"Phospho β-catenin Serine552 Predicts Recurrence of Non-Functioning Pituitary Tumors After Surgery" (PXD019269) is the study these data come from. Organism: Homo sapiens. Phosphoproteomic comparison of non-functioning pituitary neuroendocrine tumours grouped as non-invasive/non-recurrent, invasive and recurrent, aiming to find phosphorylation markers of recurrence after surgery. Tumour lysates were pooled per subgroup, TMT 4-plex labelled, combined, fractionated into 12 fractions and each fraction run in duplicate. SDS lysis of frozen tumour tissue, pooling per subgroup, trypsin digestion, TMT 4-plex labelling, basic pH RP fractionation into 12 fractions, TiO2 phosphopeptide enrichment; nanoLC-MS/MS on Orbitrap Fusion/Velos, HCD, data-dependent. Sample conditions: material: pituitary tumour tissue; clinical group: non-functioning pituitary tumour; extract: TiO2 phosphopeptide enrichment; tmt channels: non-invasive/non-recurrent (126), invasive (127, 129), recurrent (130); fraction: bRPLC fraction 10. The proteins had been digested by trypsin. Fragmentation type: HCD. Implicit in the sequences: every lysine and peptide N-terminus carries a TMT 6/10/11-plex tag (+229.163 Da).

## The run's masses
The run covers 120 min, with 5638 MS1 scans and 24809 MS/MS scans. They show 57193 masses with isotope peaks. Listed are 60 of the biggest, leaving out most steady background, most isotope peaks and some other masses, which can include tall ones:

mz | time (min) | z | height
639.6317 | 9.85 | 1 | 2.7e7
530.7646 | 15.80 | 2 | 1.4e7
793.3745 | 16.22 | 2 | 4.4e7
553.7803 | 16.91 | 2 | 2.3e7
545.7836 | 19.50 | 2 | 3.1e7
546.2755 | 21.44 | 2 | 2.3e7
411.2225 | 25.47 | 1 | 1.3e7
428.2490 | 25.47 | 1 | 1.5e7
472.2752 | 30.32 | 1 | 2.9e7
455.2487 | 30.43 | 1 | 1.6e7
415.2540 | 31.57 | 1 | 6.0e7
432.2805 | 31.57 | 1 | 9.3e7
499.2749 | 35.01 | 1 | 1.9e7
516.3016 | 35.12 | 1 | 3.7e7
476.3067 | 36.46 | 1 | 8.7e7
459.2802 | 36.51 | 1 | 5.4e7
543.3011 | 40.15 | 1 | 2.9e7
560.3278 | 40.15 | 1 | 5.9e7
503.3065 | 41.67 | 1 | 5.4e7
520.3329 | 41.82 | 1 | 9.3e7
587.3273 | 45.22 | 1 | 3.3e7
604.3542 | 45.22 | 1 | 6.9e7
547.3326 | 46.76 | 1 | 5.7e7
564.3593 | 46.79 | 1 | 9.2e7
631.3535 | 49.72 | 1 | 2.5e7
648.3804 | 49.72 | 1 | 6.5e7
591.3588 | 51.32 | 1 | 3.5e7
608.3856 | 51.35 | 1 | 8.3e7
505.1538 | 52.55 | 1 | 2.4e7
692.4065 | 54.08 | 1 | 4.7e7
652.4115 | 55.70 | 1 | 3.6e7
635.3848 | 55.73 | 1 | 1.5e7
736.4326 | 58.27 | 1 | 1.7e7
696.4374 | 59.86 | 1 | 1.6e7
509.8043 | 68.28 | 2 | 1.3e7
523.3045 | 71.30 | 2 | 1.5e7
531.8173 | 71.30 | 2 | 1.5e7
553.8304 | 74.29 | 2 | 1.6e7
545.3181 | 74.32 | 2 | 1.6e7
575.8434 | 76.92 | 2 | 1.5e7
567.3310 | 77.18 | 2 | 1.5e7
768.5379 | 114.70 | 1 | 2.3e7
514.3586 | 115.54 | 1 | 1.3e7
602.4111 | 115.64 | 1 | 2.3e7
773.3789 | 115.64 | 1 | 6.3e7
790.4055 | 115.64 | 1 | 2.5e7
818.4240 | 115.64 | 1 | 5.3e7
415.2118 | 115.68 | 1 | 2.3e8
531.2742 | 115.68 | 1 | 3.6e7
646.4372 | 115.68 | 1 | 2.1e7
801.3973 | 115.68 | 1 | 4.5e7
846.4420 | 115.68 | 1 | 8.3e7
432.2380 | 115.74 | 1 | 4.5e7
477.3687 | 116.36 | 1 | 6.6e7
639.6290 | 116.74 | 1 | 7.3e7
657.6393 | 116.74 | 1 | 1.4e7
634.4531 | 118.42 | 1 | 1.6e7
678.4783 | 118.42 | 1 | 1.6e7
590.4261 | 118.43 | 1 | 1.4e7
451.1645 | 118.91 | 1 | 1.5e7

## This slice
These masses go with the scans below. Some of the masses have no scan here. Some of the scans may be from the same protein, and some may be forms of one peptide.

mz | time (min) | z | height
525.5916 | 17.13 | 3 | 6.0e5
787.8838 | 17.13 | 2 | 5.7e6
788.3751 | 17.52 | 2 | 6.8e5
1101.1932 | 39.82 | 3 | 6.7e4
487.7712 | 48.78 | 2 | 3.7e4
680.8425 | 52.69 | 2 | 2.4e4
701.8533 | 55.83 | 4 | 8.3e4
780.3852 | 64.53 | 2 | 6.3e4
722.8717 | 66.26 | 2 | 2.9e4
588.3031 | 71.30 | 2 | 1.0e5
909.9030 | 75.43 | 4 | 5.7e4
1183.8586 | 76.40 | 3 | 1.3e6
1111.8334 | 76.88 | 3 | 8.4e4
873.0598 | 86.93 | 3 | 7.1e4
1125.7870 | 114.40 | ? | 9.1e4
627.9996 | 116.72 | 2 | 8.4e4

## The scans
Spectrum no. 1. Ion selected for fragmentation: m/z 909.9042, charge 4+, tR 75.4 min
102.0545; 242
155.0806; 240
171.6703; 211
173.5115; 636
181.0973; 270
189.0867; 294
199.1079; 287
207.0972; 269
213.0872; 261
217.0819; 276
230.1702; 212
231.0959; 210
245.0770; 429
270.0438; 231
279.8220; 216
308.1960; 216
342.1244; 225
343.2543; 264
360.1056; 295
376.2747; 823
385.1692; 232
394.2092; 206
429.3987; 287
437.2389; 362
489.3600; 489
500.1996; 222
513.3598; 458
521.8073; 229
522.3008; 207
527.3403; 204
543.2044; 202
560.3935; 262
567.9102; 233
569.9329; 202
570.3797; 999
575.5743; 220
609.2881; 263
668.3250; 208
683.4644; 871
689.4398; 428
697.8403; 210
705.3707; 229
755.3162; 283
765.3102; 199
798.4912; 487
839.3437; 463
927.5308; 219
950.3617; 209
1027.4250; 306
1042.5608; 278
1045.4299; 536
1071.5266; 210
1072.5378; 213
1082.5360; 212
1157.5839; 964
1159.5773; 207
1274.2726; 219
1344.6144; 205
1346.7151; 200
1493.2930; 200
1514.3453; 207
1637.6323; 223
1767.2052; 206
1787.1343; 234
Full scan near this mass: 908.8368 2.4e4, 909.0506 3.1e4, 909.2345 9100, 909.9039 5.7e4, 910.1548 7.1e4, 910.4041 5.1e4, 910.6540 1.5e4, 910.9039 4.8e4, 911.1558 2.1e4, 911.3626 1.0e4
Assignments:
ion	m/z
y2	207.10
y10	1045.43
b1	343.25
b3	513.36
b4	570.38
b5	683.46
b6	798.49
b7	927.53
b8	1042.56
b9	1157.58
y2-18	189.09
y10-18	1027.43
internal-PPL	308.20
internal-DED	360.11
internal-DPTA	385.17
internal-PPLE	437.24
internal-PTADD	500.20
internal-PPLEGD	609.29
immonium E	102.05
cleaved tag	230.17
Matches:
1. LGLGIDEDDPTADDTSAAVTEEM(+15.99)PPLEGDDDTS (0.60)
2. LGLGIDEDDP(+15.99)TADDTSAAVTEEMPPLEGDDDTS (0.25)
Positional isomers that this scan does not fully resolve.

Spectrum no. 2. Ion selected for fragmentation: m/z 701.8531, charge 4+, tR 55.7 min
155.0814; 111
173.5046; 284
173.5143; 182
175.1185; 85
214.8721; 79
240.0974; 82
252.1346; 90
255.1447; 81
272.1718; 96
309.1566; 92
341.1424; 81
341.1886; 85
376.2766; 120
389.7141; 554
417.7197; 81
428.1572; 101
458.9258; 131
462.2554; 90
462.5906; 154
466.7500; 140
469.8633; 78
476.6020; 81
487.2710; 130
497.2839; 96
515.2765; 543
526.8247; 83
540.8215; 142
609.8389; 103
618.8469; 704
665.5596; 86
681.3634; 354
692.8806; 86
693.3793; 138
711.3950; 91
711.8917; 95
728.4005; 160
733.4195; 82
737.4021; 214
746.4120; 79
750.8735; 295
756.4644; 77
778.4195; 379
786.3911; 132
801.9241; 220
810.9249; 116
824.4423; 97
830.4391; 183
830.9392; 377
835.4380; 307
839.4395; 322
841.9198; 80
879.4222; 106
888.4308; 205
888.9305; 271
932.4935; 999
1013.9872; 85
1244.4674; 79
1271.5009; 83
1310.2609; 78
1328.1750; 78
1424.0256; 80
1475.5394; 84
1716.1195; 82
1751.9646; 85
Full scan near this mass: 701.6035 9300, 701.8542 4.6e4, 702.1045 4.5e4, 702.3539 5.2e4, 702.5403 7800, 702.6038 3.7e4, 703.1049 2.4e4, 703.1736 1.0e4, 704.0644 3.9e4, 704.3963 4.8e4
Assignments:
ion	m/z
y1	175.12
y2	272.17
y5	497.28
y7	681.36
y7^2	341.19
y8	778.42
y8^2	389.71
y9	835.44
y10	932.49
y10^2	466.75
y11^2	515.28
b3	487.27
b5	756.46
b8^2	540.82
b15^2	888.43
b18^2	1013.99
y2-17	255.14
b10-98^2	618.85
b12-18^2	750.87
b13-98^2	746.41
b13-18^2	786.39
b14-98^2	810.92
b15-98^2	839.44
b15-18^2	879.42
internal-GP	155.08
internal-GPP	252.13
internal-GPPG	309.16
b15^2 13C	888.93
Matches:
1. AADRLPNLSS(+79.97)PSAEGPPGPPSGPAPR (0.75)
2. AADRLPNLS(+79.97)SPSAEGPPGPPSGPAPR (0.20)
Positional isomers that this scan does not fully resolve.

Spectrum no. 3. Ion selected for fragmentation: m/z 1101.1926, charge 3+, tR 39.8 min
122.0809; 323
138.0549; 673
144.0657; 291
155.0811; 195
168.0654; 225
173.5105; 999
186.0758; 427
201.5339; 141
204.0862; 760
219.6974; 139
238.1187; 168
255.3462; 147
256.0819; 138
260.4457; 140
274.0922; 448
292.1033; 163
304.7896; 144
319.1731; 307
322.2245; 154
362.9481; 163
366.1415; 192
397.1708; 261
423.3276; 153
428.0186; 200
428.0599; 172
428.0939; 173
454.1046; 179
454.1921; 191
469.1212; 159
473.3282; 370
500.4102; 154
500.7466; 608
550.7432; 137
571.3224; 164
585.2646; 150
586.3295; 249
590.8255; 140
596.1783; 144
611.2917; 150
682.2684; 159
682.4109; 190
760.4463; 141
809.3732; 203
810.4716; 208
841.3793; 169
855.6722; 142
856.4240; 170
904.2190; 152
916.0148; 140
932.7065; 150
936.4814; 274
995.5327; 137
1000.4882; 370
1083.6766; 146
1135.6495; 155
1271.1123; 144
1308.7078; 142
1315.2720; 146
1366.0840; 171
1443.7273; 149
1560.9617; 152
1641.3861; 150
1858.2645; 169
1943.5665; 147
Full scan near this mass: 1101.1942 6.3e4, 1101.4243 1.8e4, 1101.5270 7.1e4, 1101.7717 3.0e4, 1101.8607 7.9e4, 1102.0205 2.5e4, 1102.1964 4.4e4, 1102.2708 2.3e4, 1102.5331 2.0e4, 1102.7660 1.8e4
Assignments:
ion	m/z
y3	319.17
y6	586.33
y10	1000.49
y10^2	500.75
y17^2	841.38
b5	682.41
b6	810.47
b8	995.53
b12	1308.71
Matches:
1. GPQGLQGQQGGAGPTGPP(+15.99)GEP(+15.99)GDP(+15.99)GPM(+15.99)GPIGSR (0.25)
2. GPQGLQGQQGGAGPTGPP(+15.99)GEP(+15.99)GDP(+15.99)GP(+15.99)MGPIGSR (0.05)
3. another sequence or form (0.70)
Positional isomers that this scan does not fully resolve.

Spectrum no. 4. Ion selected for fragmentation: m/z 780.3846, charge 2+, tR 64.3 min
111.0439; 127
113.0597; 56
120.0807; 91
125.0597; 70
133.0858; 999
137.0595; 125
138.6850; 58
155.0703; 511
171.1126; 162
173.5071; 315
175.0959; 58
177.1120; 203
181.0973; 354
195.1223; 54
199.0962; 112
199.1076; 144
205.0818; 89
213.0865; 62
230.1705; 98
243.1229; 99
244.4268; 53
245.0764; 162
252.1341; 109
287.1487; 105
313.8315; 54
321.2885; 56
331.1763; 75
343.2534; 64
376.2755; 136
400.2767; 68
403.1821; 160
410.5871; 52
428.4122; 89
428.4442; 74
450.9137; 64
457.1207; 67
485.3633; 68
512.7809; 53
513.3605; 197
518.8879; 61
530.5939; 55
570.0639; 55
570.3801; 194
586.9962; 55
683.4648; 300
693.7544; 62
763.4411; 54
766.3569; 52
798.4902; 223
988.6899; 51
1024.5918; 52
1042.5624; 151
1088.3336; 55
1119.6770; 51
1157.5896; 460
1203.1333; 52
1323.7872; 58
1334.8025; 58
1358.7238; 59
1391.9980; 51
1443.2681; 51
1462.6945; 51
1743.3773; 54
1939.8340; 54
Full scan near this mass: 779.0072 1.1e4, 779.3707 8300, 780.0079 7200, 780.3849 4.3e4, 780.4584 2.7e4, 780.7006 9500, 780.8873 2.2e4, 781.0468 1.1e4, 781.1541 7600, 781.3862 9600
Assignments:
ion	m/z
y2	205.08
y4	403.18
b1	343.25
b2	400.28
b3	513.36
b4	570.38
b5	683.46
b6	798.49
b8	1042.56
b9	1157.59
a3	485.36
cleaved tag	230.17
Matches:
1. LGLGIDEDDPTAD (0.99)

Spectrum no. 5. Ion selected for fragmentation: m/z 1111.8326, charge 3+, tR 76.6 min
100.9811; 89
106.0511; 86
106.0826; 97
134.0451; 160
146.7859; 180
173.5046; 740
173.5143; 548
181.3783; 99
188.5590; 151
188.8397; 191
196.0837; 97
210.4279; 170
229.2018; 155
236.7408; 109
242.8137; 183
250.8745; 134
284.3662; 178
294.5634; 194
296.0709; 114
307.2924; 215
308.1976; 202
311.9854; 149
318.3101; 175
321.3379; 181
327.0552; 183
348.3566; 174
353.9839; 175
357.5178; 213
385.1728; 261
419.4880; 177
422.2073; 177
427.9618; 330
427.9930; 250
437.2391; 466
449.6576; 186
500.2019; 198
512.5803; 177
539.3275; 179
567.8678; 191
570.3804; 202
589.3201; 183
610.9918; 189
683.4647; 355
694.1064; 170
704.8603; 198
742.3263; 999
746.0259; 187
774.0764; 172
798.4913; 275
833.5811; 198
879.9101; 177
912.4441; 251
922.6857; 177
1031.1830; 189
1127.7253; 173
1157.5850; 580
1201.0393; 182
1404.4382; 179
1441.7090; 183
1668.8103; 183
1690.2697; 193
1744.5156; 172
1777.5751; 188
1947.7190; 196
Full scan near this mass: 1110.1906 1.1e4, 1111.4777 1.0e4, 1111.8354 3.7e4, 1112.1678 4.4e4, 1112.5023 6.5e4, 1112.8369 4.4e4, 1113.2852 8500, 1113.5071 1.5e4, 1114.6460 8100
Assignments:
ion	m/z
y1	134.05
y7	742.33
b4	570.38
b5	683.46
b6	798.49
b9	1157.59
Matches:
1. LGLGIDEDDPTADDTSAAVTEEM(+15.99)PPLEGDD (0.45)
2. LGLGIDEDDP(+15.99)TADDTSAAVTEEMPPLEGDD (0.15)
3. another sequence or form (0.40)
Positional isomers that this scan does not fully resolve.

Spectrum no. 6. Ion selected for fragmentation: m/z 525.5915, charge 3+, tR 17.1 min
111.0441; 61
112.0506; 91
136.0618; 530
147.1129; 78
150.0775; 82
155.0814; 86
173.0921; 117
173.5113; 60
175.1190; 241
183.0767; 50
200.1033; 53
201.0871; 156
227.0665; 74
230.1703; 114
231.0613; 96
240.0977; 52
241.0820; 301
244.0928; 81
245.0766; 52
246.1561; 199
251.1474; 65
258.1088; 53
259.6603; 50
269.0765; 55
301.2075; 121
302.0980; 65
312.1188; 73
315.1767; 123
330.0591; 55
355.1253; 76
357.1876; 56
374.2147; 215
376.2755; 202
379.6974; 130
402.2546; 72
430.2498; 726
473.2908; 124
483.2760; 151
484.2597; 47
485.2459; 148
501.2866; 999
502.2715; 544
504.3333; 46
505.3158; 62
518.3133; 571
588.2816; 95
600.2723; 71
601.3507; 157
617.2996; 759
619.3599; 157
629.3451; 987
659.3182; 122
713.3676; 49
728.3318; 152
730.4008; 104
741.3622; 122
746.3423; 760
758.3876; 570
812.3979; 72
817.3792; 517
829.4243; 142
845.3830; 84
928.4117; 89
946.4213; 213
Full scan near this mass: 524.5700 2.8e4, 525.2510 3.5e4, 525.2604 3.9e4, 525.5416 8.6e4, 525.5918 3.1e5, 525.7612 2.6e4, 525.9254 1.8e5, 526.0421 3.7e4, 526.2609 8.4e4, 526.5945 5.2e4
Assignments:
ion	m/z
y1	175.12
y2	246.16
y3	374.21
y4	502.27
y5	617.30
y6	746.34
y7	817.38
y8	946.42
b1	301.21
b2	430.25
b3	501.29
b4	629.35
b5	758.39
b6	829.42
y3-17	357.19
y4-18	484.26
y4-17	485.25
y5-17	600.27
y6-18	728.33
y8-18	928.41
b3-18	483.28
b5-17	741.36
b6-17	812.40
a2	402.25
a3	473.29
a4	601.35
internal-EA-28	173.09
internal-EA-18	183.08
internal-AQ	200.10
internal-EA	201.09
internal-ED-18	227.07
internal-QE-18	240.10
internal-DQ	244.09
internal-ED	245.08
internal-QE	258.11
cleaved tag	230.17
Matches:
1. AEAQEAEDQQAR (0.99)

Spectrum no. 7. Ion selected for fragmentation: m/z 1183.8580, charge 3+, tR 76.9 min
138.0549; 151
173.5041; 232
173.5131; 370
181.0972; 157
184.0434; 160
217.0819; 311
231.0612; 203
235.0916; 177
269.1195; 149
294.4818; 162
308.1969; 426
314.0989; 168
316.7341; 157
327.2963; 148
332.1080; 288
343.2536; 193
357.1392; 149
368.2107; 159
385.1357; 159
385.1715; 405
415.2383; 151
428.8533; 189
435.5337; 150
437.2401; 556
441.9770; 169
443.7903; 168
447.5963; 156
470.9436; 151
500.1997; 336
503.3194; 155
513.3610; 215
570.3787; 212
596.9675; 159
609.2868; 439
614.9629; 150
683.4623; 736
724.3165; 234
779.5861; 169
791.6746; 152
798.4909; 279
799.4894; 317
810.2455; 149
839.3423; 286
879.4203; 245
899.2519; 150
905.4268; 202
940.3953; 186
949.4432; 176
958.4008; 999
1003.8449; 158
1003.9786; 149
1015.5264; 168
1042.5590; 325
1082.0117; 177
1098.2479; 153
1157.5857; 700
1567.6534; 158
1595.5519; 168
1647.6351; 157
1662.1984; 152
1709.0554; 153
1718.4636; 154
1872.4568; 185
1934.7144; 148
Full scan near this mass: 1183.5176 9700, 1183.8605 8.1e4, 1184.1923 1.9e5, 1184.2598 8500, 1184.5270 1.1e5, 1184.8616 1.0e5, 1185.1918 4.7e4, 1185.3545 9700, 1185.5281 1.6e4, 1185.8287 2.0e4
Relative to scan 4, the neutral mass is about 1989.80 Da heavier. Recurring here: that scan's b1, b3, b4, b5, b6, b8 and b9.
Assignments:
ion	m/z
y2	235.09
y9	958.40
b1	343.25
b3	513.36
b4	570.38
b5	683.46
b6	798.49
b8	1042.56
b9	1157.59
y2-18	217.08
y3-18	332.11
y9-18	940.40
internal-PPL	308.20
internal-DPTA	385.17
internal-PPLE	437.24
internal-PTADD	500.20
internal-PPLEGD	609.29
Matches:
1. LGLGIDEDDPTADDTSAAVTEEM(+15.99)PPLEGDDDT (0.85)
2. LGLGIDEDDP(+15.99)TADDTSAAVTEEMPPLEGDDDT (0.05)
Positional isomers that this scan does not fully resolve.

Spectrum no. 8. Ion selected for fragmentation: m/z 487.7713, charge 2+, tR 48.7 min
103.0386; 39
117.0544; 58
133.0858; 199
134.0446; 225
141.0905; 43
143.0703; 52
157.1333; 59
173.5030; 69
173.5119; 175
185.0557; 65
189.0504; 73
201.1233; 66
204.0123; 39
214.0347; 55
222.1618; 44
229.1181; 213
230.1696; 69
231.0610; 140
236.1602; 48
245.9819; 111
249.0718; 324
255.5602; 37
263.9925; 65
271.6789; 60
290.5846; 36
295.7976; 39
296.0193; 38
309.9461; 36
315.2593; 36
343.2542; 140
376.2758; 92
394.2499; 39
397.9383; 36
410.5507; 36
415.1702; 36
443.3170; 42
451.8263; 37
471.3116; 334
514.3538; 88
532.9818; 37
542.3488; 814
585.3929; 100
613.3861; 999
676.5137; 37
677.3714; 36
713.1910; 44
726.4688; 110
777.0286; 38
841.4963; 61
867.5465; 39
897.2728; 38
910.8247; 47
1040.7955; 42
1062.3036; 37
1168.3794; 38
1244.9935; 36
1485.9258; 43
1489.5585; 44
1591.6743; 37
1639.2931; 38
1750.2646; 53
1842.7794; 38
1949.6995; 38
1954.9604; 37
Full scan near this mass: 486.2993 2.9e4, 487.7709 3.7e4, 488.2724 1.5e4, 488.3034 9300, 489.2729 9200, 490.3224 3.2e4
Assignments:
ion	m/z
y1	134.04
y2	249.07
b1	343.25
b2	471.31
b3	542.35
b4	613.39
b5	726.47
b6	841.50
y2-18	231.06
a1	315.26
a2	443.32
a3	514.35
a4	585.39
internal-LD-28	201.12
internal-LD	229.12
cleaved tag	230.17
Matches:
1. LQAALDD (0.99)

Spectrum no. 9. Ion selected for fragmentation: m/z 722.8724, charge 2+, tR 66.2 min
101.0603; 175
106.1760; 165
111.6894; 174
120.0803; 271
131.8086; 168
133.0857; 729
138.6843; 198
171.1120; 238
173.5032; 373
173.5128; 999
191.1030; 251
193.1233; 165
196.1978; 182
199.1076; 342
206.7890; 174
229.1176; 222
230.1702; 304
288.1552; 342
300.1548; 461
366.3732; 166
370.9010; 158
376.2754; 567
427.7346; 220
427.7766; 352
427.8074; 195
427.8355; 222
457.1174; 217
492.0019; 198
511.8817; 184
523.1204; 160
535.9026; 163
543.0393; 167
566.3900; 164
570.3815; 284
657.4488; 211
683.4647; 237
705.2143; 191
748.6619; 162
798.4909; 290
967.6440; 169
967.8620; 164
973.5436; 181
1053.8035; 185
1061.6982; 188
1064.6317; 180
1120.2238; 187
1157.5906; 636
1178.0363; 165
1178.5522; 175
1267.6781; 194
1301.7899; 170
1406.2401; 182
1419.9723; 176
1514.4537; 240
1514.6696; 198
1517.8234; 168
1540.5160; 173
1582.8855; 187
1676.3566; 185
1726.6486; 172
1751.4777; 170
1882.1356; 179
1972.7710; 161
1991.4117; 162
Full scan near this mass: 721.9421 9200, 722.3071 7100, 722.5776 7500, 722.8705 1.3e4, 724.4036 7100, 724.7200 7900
Against scan 4, this peptide measures about 115.02 Da lighter. Shared peaks include scan 4's b4, b5, b6 and b9. Shifted by that mass: scan 4's y4 to 288.16 (y3 here).
Assignments:
ion	m/z
y2	191.10
y3	288.16
b4	570.38
b5	683.46
b6	798.49
b9	1157.59
cleaved tag	230.17
Matches:
1. LGLGIDEDDPTA (0.65)
2. another sequence or form (0.35)

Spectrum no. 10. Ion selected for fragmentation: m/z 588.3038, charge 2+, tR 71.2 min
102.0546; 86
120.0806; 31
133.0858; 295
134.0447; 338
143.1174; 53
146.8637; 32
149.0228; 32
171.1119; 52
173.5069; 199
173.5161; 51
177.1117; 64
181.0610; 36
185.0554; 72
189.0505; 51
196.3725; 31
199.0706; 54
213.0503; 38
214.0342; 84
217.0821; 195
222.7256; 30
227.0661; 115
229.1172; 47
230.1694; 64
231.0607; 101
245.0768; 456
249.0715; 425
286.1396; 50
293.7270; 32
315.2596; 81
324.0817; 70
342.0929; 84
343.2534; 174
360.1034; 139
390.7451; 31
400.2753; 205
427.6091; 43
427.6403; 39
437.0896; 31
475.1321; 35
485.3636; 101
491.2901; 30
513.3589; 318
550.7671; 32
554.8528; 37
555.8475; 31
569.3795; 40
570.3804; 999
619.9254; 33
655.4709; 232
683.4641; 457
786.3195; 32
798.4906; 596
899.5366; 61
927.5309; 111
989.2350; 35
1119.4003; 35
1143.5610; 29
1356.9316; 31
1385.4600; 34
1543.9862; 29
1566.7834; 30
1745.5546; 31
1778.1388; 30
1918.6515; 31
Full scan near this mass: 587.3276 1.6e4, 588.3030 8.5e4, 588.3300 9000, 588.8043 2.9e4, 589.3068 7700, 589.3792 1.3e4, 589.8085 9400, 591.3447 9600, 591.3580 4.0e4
Relative to scan 4, this peptide measures about 384.16 Da lighter. The peaks in common include scan 4's b1, b2, b3, b4, b5 and b6.
Assignments:
ion	m/z
y1	134.04
y2	249.07
b1	343.25
b2	400.28
b3	513.36
b4	570.38
b5	683.46
b6	798.49
b7	927.53
y2-18	231.06
y3-18	360.10
y4-18	475.13
a1	315.26
a3	485.36
a5	655.47
a7	899.54
internal-GL-28	143.12
internal-GL	171.11
internal-DE-28	217.08
internal-DE-18	227.07
internal-ID	229.12
internal-DE	245.08
internal-GID	286.14
immonium E	102.05
cleaved tag	230.17
Matches:
1. LGLGIDEDD (0.99)

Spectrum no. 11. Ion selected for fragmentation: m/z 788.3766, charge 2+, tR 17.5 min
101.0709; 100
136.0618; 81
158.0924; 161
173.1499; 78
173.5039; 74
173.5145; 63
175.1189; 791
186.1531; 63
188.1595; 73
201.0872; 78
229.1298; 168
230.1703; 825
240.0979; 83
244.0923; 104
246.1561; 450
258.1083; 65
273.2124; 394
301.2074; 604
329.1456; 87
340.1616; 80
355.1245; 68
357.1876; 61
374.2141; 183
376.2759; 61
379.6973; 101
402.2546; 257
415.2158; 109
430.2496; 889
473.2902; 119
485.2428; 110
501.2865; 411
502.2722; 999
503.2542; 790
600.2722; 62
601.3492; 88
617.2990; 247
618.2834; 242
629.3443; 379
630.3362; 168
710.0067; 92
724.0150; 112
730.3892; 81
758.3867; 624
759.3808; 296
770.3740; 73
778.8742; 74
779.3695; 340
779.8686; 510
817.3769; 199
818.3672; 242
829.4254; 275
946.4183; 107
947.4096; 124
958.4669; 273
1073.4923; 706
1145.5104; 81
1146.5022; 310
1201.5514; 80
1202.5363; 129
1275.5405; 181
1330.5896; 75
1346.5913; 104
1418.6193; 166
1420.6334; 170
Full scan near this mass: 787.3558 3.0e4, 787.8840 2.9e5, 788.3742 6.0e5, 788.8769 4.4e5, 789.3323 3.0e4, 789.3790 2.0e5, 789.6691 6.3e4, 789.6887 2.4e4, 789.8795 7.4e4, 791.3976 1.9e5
Compared with scan 6, this peptide measures about 0.99 Da heavier. Recurring here: that scan's b2, b3, b4, b5, b6, y1, y2 and y3. Moved by the same mass: that scan's y4 to 503.25, y5 to 618.28, y7 to 818.37, y8 to 947.41.
Assignments:
ion	m/z
y1	175.12
y2	246.16
y3	374.21
y4	503.25
y5	618.28
y7	818.37
y8	947.41
y10	1146.50
y11	1275.54
b1	301.21
b2	430.25
b3	501.29
b4	629.34
b5	758.39
b6	829.43
b7	958.47
b8	1073.49
b9	1202.54
b10	1330.59
y1-17	158.09
y2-17	229.13
y3-17	357.19
y4-18	485.24
y5-18	600.27
a1	273.21
a2	402.25
a3	473.29
a4	601.35
a5	730.39
precursor-18^2	779.37
precursor-17^2	779.87
internal-EA	201.09
internal-QE-18	240.10
internal-QE	258.11
internal-EAQ	329.15
immonium Q	101.07
cleaved tag	230.17
Matches:
1. AEAQEAEDQ(+0.98)QAR (0.95)

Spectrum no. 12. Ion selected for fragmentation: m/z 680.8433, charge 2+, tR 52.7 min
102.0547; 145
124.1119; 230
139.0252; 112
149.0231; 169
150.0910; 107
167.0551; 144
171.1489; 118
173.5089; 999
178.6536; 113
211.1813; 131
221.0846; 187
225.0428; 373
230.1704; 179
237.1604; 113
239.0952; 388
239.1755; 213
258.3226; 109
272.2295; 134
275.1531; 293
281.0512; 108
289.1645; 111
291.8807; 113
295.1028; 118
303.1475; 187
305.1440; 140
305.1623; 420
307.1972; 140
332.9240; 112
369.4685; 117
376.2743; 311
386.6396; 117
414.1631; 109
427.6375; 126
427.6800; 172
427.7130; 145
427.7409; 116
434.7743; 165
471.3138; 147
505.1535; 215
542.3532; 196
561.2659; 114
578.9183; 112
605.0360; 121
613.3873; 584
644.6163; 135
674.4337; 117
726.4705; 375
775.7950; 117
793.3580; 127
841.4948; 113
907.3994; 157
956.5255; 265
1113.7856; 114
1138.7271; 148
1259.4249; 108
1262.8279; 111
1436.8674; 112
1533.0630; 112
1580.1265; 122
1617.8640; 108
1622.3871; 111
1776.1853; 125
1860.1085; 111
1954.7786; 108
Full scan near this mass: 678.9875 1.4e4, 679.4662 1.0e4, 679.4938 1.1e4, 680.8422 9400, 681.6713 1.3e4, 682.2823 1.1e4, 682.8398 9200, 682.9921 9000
Against scan 8, this peptide measures about 386.14 Da heavier. The peaks in common include scan 8's b2, b3, b4, b5 and b6.
Assignments:
ion	m/z
b2	471.31
b3	542.35
b4	613.39
b5	726.47
b6	841.49
b7	956.53
immonium E	102.05
cleaved tag	230.17
Matches:
1. LQAALDDEEAG (0.80)
2. another sequence or form (0.20)

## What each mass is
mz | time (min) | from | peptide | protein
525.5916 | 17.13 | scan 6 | AEAQEAEDQQAR | PCSK1N
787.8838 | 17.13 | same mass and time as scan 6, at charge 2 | AEAQEAEDQQAR | PCSK1N
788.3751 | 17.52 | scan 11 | AEAQEAEDQ(+0.98)QAR | PCSK1N
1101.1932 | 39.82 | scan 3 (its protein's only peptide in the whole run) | GPQGLQGQQGGAGPTGPP(+15.99)GEP(+15.99)GDP(+15.99)GPM(+15.99)GPIGSR (only a guess) | COL5A2, if the peptide is right (rests on one peptide)
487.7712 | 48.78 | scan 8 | LQAALDD | HNRNPU
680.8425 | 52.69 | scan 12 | LQAALDDEEAG (uncertain) | HNRNPU, if the peptide is right
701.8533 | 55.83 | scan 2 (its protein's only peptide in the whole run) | AADRLPNLSS(+79.97)PSAEGPPGPPSGPAPR (site uncertain) | TOM1 (rests on one peptide)
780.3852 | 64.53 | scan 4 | LGLGIDEDDPTAD | HSP90AA1
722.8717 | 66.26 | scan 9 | LGLGIDEDDPTA (uncertain) | HSP90AA1, if the peptide is right
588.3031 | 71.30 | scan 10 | LGLGIDEDD | HSP90AA1
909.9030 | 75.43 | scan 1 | LGLGIDEDDPTADDTSAAVTEEM(+15.99)PPLEGDDDTS (site uncertain) | HSP90AA1
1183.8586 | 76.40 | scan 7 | LGLGIDEDDPTADDTSAAVTEEM(+15.99)PPLEGDDDT (site uncertain) | HSP90AA1
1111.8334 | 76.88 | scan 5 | LGLGIDEDDPTADDTSAAVTEEM(+15.99)PPLEGDD (only a guess) | HSP90AA1, if the peptide is right
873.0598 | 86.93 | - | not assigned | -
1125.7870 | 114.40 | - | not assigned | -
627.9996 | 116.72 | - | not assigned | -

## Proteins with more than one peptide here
- Scans 1, 4, 7 and 10: 4 peptides of Heat shock protein HSP 90-alpha (HSP90AA1, P07900). These scans cover residues 694-726 of its 732 residues. Scans 5 and 9 may belong here too.